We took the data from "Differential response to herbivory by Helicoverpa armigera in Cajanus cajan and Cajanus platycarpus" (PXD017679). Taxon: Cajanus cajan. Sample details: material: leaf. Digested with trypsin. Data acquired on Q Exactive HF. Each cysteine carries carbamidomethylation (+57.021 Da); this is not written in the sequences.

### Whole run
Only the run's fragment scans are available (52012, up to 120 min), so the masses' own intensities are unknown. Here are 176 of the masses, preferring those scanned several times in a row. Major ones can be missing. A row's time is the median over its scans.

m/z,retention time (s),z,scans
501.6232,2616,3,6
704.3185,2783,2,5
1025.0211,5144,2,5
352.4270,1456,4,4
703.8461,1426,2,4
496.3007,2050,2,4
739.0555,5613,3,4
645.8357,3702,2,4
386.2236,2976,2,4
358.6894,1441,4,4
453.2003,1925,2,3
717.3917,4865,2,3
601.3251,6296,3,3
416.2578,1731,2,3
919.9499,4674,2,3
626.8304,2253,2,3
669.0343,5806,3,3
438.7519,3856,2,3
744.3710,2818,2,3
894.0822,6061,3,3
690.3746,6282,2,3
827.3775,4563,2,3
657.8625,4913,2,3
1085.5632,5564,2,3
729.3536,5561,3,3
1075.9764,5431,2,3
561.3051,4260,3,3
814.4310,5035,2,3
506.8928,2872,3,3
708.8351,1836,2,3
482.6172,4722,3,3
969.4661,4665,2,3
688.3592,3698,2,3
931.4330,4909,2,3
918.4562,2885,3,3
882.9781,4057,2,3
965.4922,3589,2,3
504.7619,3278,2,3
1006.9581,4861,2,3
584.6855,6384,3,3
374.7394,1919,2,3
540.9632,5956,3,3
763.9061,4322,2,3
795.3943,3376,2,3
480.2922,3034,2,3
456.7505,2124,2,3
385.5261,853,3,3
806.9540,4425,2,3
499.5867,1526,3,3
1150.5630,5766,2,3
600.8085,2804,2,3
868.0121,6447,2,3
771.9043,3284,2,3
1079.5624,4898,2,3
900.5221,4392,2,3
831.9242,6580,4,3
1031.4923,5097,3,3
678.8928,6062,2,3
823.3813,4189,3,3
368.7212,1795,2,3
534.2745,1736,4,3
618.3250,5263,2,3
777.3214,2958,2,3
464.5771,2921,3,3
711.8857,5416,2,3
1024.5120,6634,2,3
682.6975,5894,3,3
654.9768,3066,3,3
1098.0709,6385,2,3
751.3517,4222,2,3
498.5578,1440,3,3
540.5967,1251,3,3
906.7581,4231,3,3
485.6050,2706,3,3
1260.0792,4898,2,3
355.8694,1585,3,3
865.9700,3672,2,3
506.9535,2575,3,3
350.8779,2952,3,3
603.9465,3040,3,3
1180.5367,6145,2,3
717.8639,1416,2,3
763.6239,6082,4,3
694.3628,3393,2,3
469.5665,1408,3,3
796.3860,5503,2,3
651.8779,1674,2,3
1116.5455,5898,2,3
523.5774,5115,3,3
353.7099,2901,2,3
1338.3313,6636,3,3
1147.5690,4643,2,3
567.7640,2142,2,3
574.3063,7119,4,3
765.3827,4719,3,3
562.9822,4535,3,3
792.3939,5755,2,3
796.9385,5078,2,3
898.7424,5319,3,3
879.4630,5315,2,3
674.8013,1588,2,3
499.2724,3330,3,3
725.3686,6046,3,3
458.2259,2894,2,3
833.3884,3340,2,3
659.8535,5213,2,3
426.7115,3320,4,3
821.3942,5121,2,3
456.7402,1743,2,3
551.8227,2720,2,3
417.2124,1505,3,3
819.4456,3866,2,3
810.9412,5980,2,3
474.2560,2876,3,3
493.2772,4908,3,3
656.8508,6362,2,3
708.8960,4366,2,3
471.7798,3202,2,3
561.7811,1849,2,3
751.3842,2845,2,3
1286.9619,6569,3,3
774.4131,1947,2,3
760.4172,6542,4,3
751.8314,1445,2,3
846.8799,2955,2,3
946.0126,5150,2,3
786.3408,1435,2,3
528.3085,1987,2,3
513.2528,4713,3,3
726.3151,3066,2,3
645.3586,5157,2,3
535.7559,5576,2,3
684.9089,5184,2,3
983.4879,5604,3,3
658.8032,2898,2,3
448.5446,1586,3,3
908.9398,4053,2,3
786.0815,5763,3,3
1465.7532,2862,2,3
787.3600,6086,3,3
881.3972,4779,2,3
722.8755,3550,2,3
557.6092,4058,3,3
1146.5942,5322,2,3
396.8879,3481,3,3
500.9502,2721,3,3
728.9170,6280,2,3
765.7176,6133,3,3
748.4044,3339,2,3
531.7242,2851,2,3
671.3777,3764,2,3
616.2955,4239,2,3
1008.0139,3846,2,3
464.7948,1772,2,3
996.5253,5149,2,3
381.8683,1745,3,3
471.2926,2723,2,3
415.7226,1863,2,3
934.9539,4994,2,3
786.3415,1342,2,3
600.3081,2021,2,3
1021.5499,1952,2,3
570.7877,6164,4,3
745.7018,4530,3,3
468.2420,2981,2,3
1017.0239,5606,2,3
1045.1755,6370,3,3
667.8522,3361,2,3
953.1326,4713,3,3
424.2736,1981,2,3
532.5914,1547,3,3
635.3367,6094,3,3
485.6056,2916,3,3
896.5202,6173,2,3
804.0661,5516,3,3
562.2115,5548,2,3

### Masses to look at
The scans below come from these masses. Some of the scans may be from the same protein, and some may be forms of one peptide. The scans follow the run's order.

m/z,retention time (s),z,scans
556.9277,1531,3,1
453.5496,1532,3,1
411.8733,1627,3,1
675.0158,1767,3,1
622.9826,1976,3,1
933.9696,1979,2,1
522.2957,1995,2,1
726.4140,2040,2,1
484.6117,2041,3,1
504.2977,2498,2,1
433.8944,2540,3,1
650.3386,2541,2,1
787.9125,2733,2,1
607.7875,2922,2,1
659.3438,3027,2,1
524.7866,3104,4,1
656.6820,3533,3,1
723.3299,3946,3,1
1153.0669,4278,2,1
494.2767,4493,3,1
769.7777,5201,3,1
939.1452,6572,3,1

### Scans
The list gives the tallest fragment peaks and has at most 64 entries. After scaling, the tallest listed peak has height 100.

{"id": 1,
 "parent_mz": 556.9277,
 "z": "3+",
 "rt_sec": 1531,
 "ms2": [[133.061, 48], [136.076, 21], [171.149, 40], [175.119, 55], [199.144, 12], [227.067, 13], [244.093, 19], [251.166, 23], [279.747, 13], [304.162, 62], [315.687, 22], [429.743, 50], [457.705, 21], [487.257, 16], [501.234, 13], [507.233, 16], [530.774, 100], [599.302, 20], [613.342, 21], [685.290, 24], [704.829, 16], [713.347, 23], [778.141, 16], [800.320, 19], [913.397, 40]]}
Assignment: DQNNHSDVEEGIRR
Chance of being right: 99%
Next best: none in contention
What each peak is:
ion	m/z
y1+	175.119
b2-NH3+	227.067
b2+	244.093
y4++	251.166
y5++	315.687
y7++	429.743
y8++	487.257
y9++	530.774
y10++	599.302
y5-NH3+	613.342
y12-NH3++	704.829
y12++	713.347

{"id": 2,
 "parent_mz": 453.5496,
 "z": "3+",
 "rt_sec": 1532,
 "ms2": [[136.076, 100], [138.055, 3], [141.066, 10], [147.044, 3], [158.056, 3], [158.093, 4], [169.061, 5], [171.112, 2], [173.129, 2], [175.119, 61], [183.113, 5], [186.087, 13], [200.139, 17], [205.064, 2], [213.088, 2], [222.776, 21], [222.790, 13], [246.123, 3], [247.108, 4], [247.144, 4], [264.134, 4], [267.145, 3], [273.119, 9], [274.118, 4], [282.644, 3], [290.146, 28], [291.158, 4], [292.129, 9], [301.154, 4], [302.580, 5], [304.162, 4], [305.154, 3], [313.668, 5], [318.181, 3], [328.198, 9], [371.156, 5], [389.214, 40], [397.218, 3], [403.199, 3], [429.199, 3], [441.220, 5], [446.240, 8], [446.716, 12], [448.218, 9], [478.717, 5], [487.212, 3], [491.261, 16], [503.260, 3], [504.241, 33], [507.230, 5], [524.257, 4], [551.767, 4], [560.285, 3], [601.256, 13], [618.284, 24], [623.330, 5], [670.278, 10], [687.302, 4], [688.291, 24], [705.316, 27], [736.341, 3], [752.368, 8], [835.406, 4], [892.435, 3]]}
Assignment: AKQYYSNDVDR
Chance of being right: 99%
Next best: none in contention
What each peak is:
ion	m/z
Imm-Y	136.076
y1-NH3+	158.093
y1+	175.119
b2-NH3+	183.113
b2+	200.139
int(QY-CO)	264.134
y2-NH3+	273.119
y2+	290.146
int(QY)	292.129
b3+	328.198
y3+	389.214
y4-NH3+	487.212
b4+	491.261
y4+	504.241
y5-NH3+	601.256
y5+	618.284
y6-H2O+	687.302
y6-NH3+	688.291
y6+	705.316

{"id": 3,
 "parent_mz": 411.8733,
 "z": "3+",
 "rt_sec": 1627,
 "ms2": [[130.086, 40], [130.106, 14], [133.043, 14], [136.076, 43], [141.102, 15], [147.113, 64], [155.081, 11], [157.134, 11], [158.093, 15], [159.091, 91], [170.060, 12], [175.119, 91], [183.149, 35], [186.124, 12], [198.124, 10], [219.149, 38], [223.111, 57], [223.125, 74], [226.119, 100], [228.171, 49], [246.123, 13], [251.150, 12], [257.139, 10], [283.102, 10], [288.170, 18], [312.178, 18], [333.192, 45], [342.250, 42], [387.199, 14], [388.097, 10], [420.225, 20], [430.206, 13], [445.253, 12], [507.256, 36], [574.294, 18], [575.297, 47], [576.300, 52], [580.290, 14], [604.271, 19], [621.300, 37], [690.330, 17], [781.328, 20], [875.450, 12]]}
Assignment: no peptide assigned

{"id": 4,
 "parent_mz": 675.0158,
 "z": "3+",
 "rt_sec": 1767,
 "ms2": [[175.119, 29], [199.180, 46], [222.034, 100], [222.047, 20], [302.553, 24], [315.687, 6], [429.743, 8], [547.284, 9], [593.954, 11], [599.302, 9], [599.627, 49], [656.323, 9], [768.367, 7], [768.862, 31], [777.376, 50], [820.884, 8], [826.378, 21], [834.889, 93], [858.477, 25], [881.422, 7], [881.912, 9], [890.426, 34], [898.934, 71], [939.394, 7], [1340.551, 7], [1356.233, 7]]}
Against scan 1, the neutral mass is about 354.26 Da heavier. The peaks in common include that scan's y1+, y5++, y7++ and y10++.
Assignment: LIKDQNNHSDVEEGIRR
Chance of being right: 99%
Next best: none in contention
What each peak is:
ion	m/z
y1+	175.119
a2+	199.180
y5++	315.687
y7++	429.743
y10++	599.302
y15+++	599.627
y11++	656.323
y13-H2O++	768.367
y13-NH3++	768.862
y13++	777.376
y14-NH3++	826.378
y14++	834.889
y7+	858.477
y15-NH3++	890.426
y15++	898.934

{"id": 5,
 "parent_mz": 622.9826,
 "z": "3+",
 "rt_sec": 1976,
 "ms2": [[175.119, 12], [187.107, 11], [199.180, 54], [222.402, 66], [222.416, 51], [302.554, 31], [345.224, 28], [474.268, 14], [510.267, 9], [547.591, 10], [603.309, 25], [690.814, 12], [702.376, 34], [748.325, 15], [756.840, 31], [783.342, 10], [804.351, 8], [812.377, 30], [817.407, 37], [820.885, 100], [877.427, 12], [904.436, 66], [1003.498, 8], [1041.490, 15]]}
Relative to scan 4, this peptide measures about 156.10 Da lighter. Recurring here: that scan's y1+. Shifted by that mass, divided by the ion's charge: that scan's y7+ to 702.376 (y6+ here), y14++ to 756.840 (y13++ here), y15++ to 820.885 (y14++ here), y15+++ to 547.591 (y14+++ here).
Assignment: LIKDQNNHSDVEEGIR
Chance of being right: 99%
Next best: none in contention
What each peak is:
ion	m/z
y1+	175.119
a2+	199.180
y3+	345.224
y4+	474.268
y14+++	547.591
y5+	603.309
y12-NH3++	690.814
y6+	702.376
y13-NH3++	748.325
y13++	756.840
y14-NH3++	812.377
y7+	817.407
y14++	820.885
y15++	877.427
y8+	904.436
y9+	1041.490

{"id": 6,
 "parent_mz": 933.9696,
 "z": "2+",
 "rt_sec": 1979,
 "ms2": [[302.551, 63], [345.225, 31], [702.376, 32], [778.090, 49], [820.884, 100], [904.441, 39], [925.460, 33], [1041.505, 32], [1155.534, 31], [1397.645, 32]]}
Same neutral mass as scan 5, in a different charge state and at about the same time. The peaks in common include that scan's y3+, y6+, y8+, y9+ and y14++.
Assignment: LIKDQNNHSDVEEGIR
Chance of being right: 90%
Next best: none in contention
What each peak is:
ion	m/z
y3+	345.225
y6+	702.376
y14++	820.884
y8+	904.441
precursor-NH3++	925.460
y9+	1041.505
y10+	1155.534
y12+	1397.645

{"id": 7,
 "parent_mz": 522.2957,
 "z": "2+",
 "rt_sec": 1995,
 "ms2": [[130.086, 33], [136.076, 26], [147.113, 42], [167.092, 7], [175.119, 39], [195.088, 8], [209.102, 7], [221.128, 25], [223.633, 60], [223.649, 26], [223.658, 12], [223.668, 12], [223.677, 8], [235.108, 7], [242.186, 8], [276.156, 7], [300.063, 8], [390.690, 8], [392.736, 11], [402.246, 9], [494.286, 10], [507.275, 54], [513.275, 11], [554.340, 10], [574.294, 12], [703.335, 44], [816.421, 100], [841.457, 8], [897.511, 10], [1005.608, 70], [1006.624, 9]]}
Assignment: VKLEGDINR
Chance of being right: 95%
Next best: none in contention
What each peak is:
ion	m/z
y1+	175.119
y3+	402.246
y5+	574.294
y6+	703.335
y7+	816.421

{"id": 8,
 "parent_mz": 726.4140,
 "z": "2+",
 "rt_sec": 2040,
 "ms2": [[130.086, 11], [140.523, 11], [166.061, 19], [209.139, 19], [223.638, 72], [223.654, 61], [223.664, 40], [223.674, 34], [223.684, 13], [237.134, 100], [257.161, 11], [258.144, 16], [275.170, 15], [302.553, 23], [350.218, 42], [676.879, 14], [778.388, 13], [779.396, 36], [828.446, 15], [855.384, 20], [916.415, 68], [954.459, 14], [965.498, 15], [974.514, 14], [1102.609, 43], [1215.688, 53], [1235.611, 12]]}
Assignment: VHLKEQTELVQK
Chance of being right: 99%
Next best: none in contention
What each peak is:
ion	m/z
y1-NH3+	130.086
a2+	209.139
b2+	237.134
y2-H2O+	257.161
y2-NH3+	258.144
y2+	275.170
b3+	350.218
y11++	676.879
y7-NH3+	828.446
b8+	965.498
y8+	974.514
y9+	1102.609
y10+	1215.688

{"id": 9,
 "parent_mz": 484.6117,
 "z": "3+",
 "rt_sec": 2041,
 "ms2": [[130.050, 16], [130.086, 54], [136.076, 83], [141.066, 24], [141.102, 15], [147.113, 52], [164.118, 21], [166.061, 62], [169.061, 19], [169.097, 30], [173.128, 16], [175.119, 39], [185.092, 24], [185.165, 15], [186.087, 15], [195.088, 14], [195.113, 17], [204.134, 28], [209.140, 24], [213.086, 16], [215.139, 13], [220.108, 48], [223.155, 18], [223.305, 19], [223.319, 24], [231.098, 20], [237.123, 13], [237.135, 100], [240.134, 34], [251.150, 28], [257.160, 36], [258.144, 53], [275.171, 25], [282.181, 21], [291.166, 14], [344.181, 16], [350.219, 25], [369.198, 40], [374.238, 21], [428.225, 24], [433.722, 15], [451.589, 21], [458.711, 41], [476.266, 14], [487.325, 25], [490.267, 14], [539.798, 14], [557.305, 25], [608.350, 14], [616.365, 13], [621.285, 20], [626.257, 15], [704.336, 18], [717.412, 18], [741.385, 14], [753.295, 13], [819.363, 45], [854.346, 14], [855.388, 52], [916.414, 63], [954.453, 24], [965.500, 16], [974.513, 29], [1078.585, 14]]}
Same neutral mass as scan 8, in a different charge state and at about the same time. The peaks in common include scan 8's b2+, b3+, b8+, y2+ and y8+.
Assignment: VHLKEQTELVQK
Chance of being right: 99%
Next best: none in contention
What each peak is:
ion	m/z
y1-NH3+	130.086
y1+	147.113
a2+	209.140
b2+	237.135
y2-H2O+	257.160
y2-NH3+	258.144
y2+	275.171
int(TEL)	344.181
b3+	350.219
y3+	374.238
y11+++	451.589
y4+	487.325
b9++	539.798
y10++	608.350
y5+	616.365
y6+	717.412
b8+	965.500
y8+	974.513
b9+	1078.585
Probably co-isolated: ANSTYPDEFHGSK, charge 3, m/z 484.88; its peaks: b2+ 186.087, y3+ 291.166, y4+ 428.225, y6+ 704.336, y7+ 819.363, y8+ 916.414

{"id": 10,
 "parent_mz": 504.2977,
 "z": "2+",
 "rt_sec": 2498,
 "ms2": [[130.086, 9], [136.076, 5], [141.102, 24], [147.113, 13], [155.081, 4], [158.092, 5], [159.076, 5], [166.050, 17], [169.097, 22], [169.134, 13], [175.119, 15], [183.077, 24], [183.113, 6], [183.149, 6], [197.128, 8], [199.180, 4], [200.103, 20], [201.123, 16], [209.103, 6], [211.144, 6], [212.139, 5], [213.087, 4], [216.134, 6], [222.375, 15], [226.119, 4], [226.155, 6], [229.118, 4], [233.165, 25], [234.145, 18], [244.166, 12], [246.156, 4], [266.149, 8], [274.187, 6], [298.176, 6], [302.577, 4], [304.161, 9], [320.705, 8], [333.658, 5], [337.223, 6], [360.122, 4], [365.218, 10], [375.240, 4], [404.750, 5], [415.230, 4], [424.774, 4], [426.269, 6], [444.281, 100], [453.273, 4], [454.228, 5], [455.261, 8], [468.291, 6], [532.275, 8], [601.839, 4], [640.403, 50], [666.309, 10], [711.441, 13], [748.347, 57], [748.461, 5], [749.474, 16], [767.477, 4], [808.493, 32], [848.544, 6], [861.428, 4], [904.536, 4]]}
Assignment: AQPAPVPLSK
Chance of being right: 99%
Next best: none in contention
What each peak is:
ion	m/z
y1-NH3+	130.086
int(PA-CO)	141.102
y1+	147.113
int(PA)	169.097
int(PV-CO)	169.134
b2-NH3+	183.077
int(LS-H2O)	183.113
int(PL-CO)	183.149
int(PV)	197.128
b2+	200.103
int(LS)	201.123
int(PL)	211.144
y2-H2O+	216.134
int(QP)	226.119
y2+	234.145
int(PAP)	266.149
int(PLS)	298.176
y6++	320.705
int(PAPV)	365.218
y8++	404.750
y4-H2O+	426.269
y4+	444.281
y6+	640.403
y7+	711.441
y8+	808.493

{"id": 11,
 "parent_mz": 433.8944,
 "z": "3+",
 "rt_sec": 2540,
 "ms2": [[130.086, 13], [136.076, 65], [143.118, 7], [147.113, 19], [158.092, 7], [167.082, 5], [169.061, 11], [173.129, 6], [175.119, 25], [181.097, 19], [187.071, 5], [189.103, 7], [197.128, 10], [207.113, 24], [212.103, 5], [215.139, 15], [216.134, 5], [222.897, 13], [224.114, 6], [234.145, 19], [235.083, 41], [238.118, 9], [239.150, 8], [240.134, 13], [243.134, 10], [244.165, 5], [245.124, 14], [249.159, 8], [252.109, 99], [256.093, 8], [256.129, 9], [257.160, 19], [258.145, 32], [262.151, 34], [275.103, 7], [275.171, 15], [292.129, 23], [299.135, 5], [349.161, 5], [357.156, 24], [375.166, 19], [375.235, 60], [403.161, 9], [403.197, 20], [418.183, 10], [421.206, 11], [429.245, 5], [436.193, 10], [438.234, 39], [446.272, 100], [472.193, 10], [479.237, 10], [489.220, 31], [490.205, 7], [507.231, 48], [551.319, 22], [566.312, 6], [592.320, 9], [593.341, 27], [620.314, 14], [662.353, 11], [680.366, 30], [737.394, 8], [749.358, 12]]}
Assignment: NHPSALEIYQK
Chance of being right: 99%
Next best: none in contention
What each peak is:
ion	m/z
y1-NH3+	130.086
Imm-Y	136.076
y1+	147.113
int(LE-CO)	215.139
a2+	224.114
b2-NH3+	235.083
int(PSA-H2O)	238.118
int(LE)	243.134
b2+	252.109
int(PSA)	256.129
y2-H2O+	257.160
y2-NH3+	258.145
y2+	275.171
int(YQ)	292.129
b3+	349.161
b4-H2O+	418.183
y3-NH3+	421.206
b4+	436.193
y3+	438.234
a5+	479.237
b5-H2O+	489.220
b5-NH3+	490.205
b5+	507.231
y4+	551.319
a6+	592.320
b6+	620.314
y5-H2O+	662.353
y5+	680.366
b7+	749.358

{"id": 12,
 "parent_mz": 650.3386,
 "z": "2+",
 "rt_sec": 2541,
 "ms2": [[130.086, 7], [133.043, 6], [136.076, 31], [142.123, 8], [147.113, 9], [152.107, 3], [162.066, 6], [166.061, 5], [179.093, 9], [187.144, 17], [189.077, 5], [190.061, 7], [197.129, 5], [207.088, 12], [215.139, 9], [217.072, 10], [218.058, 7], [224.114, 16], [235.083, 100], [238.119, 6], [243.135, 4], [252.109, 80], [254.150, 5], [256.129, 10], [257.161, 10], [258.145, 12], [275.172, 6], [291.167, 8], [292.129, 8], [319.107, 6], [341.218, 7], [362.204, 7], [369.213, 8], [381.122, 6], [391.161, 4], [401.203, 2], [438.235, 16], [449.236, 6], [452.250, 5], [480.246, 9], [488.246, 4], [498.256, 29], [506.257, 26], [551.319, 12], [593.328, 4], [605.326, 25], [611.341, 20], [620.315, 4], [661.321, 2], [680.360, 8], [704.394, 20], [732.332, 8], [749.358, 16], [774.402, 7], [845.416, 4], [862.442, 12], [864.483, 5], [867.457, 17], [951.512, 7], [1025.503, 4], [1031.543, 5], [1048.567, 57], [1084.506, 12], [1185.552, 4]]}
Same neutral mass as scan 11, at another charge and at about the same time. The peaks in common include scan 11's b2+, b6+, b7+, y1+, y2+, y3+, y4+ and y5+.
Assignment: NHPSALEIYQK
Chance of being right: 99%
Next best: none in contention
What each peak is:
ion	m/z
y1-NH3+	130.086
Imm-Y	136.076
y1+	147.113
a2+	224.114
b2-NH3+	235.083
int(PSA-H2O)	238.119
int(LE)	243.135
b2+	252.109
int(PSA)	256.129
y2-H2O+	257.161
y2-NH3+	258.145
y2+	275.172
int(YQ)	292.129
int(PSAL)	369.213
int(SALE)	401.203
y3+	438.235
int(PSALE)	498.256
y4+	551.319
int(PSALEI)	611.341
b6+	620.315
y5+	680.360
b7-NH3+	732.332
b7+	749.358
b8-NH3+	845.416
b8+	862.442
y7+	864.483
y8+	951.512
b9+	1025.503
y9-NH3+	1031.543
y9+	1048.567
Probably co-isolated: LTGCYVVGSAGSK, charge 2, m/z 649.82; its peaks: b2+ 215.139, y3+ 291.167, y4+ 362.204, y5+ 449.236, y6+ 506.257, y7+ 605.326, y8+ 704.394, y9+ 867.457, y11+ 1084.506, y12+ 1185.552

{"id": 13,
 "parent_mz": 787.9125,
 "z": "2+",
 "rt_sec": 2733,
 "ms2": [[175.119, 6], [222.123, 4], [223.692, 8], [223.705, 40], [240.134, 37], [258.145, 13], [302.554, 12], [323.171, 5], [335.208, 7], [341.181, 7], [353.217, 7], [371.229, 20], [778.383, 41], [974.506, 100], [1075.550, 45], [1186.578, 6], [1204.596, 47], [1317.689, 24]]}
Assignment: EKIETPVPTQYNR
Chance of being right: 99%
Next best: none in contention
What each peak is:
ion	m/z
y1+	175.119
b2-H2O+	240.134
b2+	258.145
b3-H2O+	353.217
b3+	371.229
y6+	778.383
y8+	974.506
y9+	1075.550
y10-H2O+	1186.578
y10+	1204.596
y11+	1317.689

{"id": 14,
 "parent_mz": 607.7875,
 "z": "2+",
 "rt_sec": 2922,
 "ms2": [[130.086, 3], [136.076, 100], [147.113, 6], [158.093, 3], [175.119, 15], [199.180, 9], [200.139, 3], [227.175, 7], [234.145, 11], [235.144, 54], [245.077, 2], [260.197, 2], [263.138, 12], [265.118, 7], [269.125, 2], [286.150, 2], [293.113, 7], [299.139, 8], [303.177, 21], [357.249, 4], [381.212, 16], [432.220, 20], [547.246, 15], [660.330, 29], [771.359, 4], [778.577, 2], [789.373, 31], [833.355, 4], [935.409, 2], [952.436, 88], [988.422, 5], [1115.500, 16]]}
Assignment: VYYELDEQR
Chance of being right: 99%
Next best: none in contention
What each peak is:
ion	m/z
Imm-Y	136.076
y1-NH3+	158.093
y1+	175.119
a2+	235.144
int(DE)	245.077
b2+	263.138
int(YE-CO)	265.118
y2-NH3+	286.150
int(YE)	293.113
y2+	303.177
y3+	432.220
y4+	547.246
y5+	660.330
y6-H2O+	771.359
y6+	789.373
y7-NH3+	935.409
y7+	952.436
y8+	1115.500

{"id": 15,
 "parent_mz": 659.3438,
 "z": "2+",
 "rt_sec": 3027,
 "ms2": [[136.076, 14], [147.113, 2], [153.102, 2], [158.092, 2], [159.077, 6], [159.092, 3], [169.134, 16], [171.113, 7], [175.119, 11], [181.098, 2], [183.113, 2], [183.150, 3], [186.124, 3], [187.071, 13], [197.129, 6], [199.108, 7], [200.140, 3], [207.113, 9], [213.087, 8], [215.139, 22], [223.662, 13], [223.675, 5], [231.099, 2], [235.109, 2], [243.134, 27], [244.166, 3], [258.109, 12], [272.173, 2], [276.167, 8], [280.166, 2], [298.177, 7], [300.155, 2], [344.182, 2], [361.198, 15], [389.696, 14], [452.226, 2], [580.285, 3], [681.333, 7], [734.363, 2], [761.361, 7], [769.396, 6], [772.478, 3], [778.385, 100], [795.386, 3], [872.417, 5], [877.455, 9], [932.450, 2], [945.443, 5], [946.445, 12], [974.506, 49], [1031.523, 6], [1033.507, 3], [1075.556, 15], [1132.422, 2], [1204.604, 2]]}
Compared with scan 13, this peptide measures about 257.14 Da lighter. The peaks in common include that scan's y1+, y6+, y8+, y9+ and y10+.
Assignment: IETPVPTQYNR
Chance of being right: 99%
Next best: none in contention
What each peak is:
ion	m/z
Imm-Y	136.076
y1-NH3+	158.092
int(PV-CO)	169.134
int(TP-CO)	171.113
y1+	175.119
int(TP-H2O)	181.098
int(PV)	197.129
int(TP)	199.108
int(ET-H2O)	213.087
a2+	215.139
int(ET)	231.099
b2+	243.134
int(TPV-H2O)	280.166
int(TPV)	298.177
b3+	344.182
y6++	389.696
y3+	452.226
y4+	580.285
y5+	681.333
y6-NH3+	761.361
y6+	778.385
y7+	877.455
y8+	974.506
y9+	1075.556
y10+	1204.604

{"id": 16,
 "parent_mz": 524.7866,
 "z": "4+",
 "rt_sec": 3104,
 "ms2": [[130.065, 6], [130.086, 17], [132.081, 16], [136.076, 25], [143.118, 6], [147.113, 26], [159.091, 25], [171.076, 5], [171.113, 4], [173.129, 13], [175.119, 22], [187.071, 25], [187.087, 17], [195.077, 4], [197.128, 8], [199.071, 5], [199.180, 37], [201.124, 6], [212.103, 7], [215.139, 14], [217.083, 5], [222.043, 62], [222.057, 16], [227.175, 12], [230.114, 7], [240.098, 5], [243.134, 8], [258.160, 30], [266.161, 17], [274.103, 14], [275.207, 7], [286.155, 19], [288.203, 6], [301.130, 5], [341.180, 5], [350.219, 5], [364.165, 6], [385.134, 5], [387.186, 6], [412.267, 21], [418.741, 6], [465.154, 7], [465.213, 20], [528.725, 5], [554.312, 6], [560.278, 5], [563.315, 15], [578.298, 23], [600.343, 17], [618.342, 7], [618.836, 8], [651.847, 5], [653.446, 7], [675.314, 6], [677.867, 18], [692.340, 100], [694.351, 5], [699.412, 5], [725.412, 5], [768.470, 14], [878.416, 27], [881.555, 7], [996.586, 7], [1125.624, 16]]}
Assignment: LLESGELTQEDIDKIHKK
Chance of being right: 99%
Next best: none in contention
What each peak is:
ion	m/z
y1-NH3+	130.086
y1+	147.113
a2+	199.180
b2+	227.175
int(ESG)	274.103
y2+	275.207
int(LESG)	387.186
y3+	412.267
y9-H2O++	554.312
y9++	563.315
y10-H2O++	618.342
y10-NH3++	618.836
y5+	653.446
y11++	677.867
y12-H2O++	725.412
y6+	768.470
y7+	881.555
y8+	996.586
y9+	1125.624

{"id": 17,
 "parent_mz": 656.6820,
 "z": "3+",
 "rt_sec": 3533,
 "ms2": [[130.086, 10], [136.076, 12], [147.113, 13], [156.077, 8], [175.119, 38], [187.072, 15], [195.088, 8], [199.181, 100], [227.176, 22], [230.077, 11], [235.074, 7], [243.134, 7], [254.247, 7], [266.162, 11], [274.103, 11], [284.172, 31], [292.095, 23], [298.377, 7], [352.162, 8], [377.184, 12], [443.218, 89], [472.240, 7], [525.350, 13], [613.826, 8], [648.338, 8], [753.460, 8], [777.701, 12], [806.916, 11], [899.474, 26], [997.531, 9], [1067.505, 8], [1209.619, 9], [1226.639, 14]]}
Compared with scan 16, the neutral mass is about 128.09 Da lighter. The peaks in common include scan 16's b2+ and y1+. Moved by the same mass, divided by the ion's charge: scan 16's y3+ to 284.172 (y2+ here), y5+ to 525.350 (y4+ here), y7+ to 753.460 (y6+ here), y9+ to 997.531 (y8+ here), y11++ to 613.826 (y10++ here).
Assignment: LLESGELTQEDIDKIHK
Chance of being right: 99%
Next best: none in contention
What each peak is:
ion	m/z
y1-NH3+	130.086
y1+	147.113
int(GE)	187.072
a2+	199.181
b2+	227.176
int(LE)	243.134
y2-H2O+	266.162
int(ESG)	274.103
y2+	284.172
int(ELTQ)	472.240
y4+	525.350
y10++	613.826
y6+	753.460
y14++	806.916
y8+	997.531
y10-NH3+	1209.619
y10+	1226.639

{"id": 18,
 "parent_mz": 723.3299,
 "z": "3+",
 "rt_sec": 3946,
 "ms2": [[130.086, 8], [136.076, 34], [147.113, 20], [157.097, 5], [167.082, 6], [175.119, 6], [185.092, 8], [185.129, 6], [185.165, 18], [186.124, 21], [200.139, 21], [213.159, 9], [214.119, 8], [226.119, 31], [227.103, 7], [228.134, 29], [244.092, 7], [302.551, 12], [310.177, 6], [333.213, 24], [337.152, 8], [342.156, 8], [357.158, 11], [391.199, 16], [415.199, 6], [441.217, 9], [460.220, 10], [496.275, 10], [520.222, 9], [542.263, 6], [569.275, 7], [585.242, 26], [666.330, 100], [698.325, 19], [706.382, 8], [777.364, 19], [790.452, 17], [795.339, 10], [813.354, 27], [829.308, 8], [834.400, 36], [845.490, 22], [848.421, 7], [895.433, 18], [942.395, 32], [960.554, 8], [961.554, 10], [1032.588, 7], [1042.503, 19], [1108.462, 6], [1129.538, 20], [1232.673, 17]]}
Assignment: FGHNEIDEPSFTQPQMYK
Chance of being right: 99%
Next best: none in contention
What each peak is:
ion	m/z
y1-NH3+	130.086
Imm-Y	136.076
y1+	147.113
int(PS-CO)	157.097
int(PS-H2O)	167.082
int(PS)	185.092
int(QP)	226.119
int(EP)	227.103
int(NE)	244.092
y2+	310.177
b3+	342.156
int(PQM)	357.158
y3+	441.217
b9++	520.222
y4+	569.275
b5+	585.242
y5+	666.330
b6+	698.325
y6-NH3+	777.364
b7-H2O+	795.339
b7+	813.354
y7+	895.433
b8+	942.395
y8+	1042.503
b10-H2O+	1108.462
y9+	1129.538

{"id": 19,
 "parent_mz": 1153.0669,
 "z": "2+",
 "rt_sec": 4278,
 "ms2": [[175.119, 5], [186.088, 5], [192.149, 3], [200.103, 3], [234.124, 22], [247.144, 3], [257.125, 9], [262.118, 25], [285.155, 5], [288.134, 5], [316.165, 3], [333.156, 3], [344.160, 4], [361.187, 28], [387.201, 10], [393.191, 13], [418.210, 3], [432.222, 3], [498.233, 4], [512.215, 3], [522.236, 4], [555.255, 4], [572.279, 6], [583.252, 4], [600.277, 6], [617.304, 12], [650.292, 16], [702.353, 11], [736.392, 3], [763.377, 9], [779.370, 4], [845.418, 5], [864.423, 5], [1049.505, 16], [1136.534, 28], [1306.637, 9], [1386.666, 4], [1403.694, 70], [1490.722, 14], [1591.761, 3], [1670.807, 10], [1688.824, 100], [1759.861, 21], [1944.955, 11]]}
Assignment: NFVGQAPTSPGISGQTIQESMR
Chance of being right: 99%
Next best: none in contention
What each peak is:
ion	m/z
y1+	175.119
int(GQ)	186.088
int(QA)	200.103
a2+	234.124
int(FV)	247.144
int(GQA)	257.125
b2+	262.118
int(VGQ)	285.155
b3-NH3+	344.160
b3+	361.187
y3+	393.191
b4+	418.210
int(FVGQ)	432.222
y4+	522.236
b6-NH3+	600.277
b6+	617.304
y5+	650.292
y13++	702.353
y6+	763.377
y7+	864.423
y9+	1049.505
y10+	1136.534
y12+	1306.637
y13-NH3+	1386.666
y13+	1403.694
y14+	1490.722
y15+	1591.761
y16-H2O+	1670.807
y16+	1688.824
y17+	1759.861
y19+	1944.955

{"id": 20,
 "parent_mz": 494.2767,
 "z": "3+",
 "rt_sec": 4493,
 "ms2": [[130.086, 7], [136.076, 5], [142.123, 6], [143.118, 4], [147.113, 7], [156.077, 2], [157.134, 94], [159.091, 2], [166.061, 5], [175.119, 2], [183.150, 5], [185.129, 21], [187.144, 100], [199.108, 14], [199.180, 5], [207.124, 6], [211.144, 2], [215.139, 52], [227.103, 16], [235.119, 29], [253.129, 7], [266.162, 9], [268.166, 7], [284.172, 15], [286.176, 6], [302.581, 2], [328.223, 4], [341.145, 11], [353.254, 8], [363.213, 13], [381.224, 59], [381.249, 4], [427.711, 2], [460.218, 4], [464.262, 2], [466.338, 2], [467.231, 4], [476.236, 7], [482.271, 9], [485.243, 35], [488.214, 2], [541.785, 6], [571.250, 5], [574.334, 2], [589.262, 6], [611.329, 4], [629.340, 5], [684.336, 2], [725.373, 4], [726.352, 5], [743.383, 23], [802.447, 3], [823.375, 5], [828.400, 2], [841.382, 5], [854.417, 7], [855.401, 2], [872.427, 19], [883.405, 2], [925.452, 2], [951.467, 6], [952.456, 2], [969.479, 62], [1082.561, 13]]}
Assignment: AITILPENFTPHK
Chance of being right: 99%
Next best: none in contention
What each peak is:
ion	m/z
y1-NH3+	130.086
y1+	147.113
a2+	157.134
int(LP-CO)	183.150
b2+	185.129
int(IT-CO)	187.144
int(TP)	199.108
int(PH-CO)	207.124
int(LP)	211.144
int(IT)	215.139
int(PE)	227.103
int(PH)	235.119
y2-H2O+	266.162
b3-H2O+	268.166
y2+	284.172
b3+	286.176
int(ITI)	328.223
int(PEN)	341.145
y3-H2O+	363.213
y3+	381.224
b4-H2O+	381.249
y7-H2O++	427.711
int(NFTP)	460.218
y4-H2O+	464.262
y8-H2O++	476.236
y4+	482.271
y8++	485.243
int(PENF)	488.214
y9++	541.785
int(PENFT)	589.262
y5-H2O+	611.329
y5+	629.340
y6-H2O+	725.373
y6-NH3+	726.352
y6+	743.383
y7-H2O+	854.417
y7-NH3+	855.401
y7+	872.427
y8-H2O+	951.467
y8-NH3+	952.456
y8+	969.479
y9+	1082.561

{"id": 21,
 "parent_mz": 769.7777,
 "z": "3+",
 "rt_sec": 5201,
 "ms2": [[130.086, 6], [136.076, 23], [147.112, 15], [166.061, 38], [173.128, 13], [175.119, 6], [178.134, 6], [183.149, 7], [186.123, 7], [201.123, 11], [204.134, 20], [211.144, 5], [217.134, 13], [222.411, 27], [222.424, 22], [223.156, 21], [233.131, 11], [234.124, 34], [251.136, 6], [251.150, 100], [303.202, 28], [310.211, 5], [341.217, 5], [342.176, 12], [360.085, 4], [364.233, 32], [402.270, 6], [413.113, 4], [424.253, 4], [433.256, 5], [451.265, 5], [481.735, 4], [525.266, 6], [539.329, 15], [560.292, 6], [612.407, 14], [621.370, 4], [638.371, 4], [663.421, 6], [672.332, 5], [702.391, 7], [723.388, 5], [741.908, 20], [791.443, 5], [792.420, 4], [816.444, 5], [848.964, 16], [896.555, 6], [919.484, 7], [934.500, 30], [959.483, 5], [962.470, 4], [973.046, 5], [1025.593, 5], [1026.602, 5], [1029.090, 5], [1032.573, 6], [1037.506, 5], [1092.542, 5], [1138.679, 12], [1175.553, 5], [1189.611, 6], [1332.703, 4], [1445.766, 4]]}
Assignment: IHLSLVANPSHLEAVNPLVVGK
Chance of being right: 99%
Next best: none in contention
What each peak is:
ion	m/z
y1-NH3+	130.086
y1+	147.112
int(LS-CO)	173.128
int(PL-CO)	183.149
y2-H2O+	186.123
int(LS)	201.123
y2+	204.134
int(PL)	211.144
b4-H2O++	217.134
a2+	223.156
b2+	251.150
y3+	303.202
int(PLV)	310.211
b3+	364.233
y4+	402.270
int(VNPL)	424.253
b4-H2O+	433.256
b4+	451.265
y6+	612.407
y12++	638.371
b6+	663.421
b14++	741.908
b15++	791.443
y9+	896.555
y10+	1025.593
y10+ isotope	1026.602
y20++	1029.090
b10+	1032.573
y11+	1138.679

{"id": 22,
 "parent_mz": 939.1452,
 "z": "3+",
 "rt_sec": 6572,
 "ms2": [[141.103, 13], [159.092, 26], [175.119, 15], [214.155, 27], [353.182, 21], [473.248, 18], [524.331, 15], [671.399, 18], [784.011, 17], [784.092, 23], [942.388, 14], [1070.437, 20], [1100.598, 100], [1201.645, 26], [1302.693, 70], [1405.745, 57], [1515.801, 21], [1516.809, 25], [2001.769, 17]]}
Assignment: QIQECNWQIVNVTTPANFFHVLR selected as M+1
Chance of being right: 90%
Next best: none in contention
What each peak is:
ion	m/z
Imm-W	159.092
y1+	175.119
a2+	214.155
b3-NH3+	353.182
y4+	524.331
y5+	671.399
b8-NH3+	1070.437
y9+	1100.598
y10+	1201.645
y11+	1302.693
y13+	1515.801
y13+ isotope	1516.809

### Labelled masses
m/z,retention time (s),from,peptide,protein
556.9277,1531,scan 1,DQNNHSDVEEGIRR,"2-oxoglutarate dehydrogenase, mitochondrial (A0A151U7Z5)"
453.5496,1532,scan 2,AKQYYSNDVDR,"2-oxoglutarate dehydrogenase, mitochondrial (A0A151U7Z5)"
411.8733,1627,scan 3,not assigned,-
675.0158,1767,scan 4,LIKDQNNHSDVEEGIRR,"2-oxoglutarate dehydrogenase, mitochondrial (A0A151U7Z5)"
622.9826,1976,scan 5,LIKDQNNHSDVEEGIR,"2-oxoglutarate dehydrogenase, mitochondrial (A0A151U7Z5)"
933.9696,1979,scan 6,LIKDQNNHSDVEEGIR,"2-oxoglutarate dehydrogenase, mitochondrial (A0A151U7Z5)"
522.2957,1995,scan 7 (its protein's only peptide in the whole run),VKLEGDINR,Probable UDP-N-acetylglucosamine--peptide N-acetylglucosaminyltransferase SPINDLY (A0A151U3N8) (rests on one peptide)
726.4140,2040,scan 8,VHLKEQTELVQK,"2-oxoglutarate dehydrogenase, mitochondrial (A0A151U7Z5)"
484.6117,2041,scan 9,VHLKEQTELVQK,"2-oxoglutarate dehydrogenase, mitochondrial (A0A151U7Z5)"
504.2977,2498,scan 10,AQPAPVPLSK,"2-oxoglutarate dehydrogenase, mitochondrial (A0A151U7Z5)"
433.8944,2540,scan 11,NHPSALEIYQK,"2-oxoglutarate dehydrogenase, mitochondrial (A0A151U7Z5)"
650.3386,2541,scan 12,NHPSALEIYQK,"2-oxoglutarate dehydrogenase, mitochondrial (A0A151U7Z5)"
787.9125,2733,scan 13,EKIETPVPTQYNR,"2-oxoglutarate dehydrogenase, mitochondrial (A0A151U7Z5)"
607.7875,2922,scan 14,VYYELDEQR,"2-oxoglutarate dehydrogenase, mitochondrial (A0A151U7Z5)"
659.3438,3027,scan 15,IETPVPTQYNR,"2-oxoglutarate dehydrogenase, mitochondrial (A0A151U7Z5)"
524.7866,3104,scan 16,LLESGELTQEDIDKIHKK,"2-oxoglutarate dehydrogenase, mitochondrial (A0A151U7Z5)"
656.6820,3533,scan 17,LLESGELTQEDIDKIHK,"2-oxoglutarate dehydrogenase, mitochondrial (A0A151U7Z5)"
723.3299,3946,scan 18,FGHNEIDEPSFTQPQMYK,"2-oxoglutarate dehydrogenase, mitochondrial (A0A151U7Z5)"
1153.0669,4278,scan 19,NFVGQAPTSPGISGQTIQESMR,"2-oxoglutarate dehydrogenase, mitochondrial (A0A151U7Z5)"
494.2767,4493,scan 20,AITILPENFTPHK,"2-oxoglutarate dehydrogenase, mitochondrial (A0A151U7Z5)"
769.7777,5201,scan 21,IHLSLVANPSHLEAVNPLVVGK,"2-oxoglutarate dehydrogenase, mitochondrial (A0A151U7Z5)"
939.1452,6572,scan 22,QIQECNWQIVNVTTPANFFHVLR selected as M+1,"2-oxoglutarate dehydrogenase, mitochondrial (A0A151U7Z5)"

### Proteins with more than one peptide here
- Scans 1, 2, 4, 5, 6, 8, 9, 10, 11, 12, 13, 14, 15, 16, 17, 18, 19, 20, 21 and 22: 17 peptides of 2-oxoglutarate dehydrogenase, mitochondrial (KK1_008176, A0A151U7Z5). These scans cover residues 55-64, 102-123, 224-236, 270-291, 294-304, 415-432, 436-446, 448-465, 520-532, 720-742, 793-809, 817-825 and 914-925 of its 936 residues.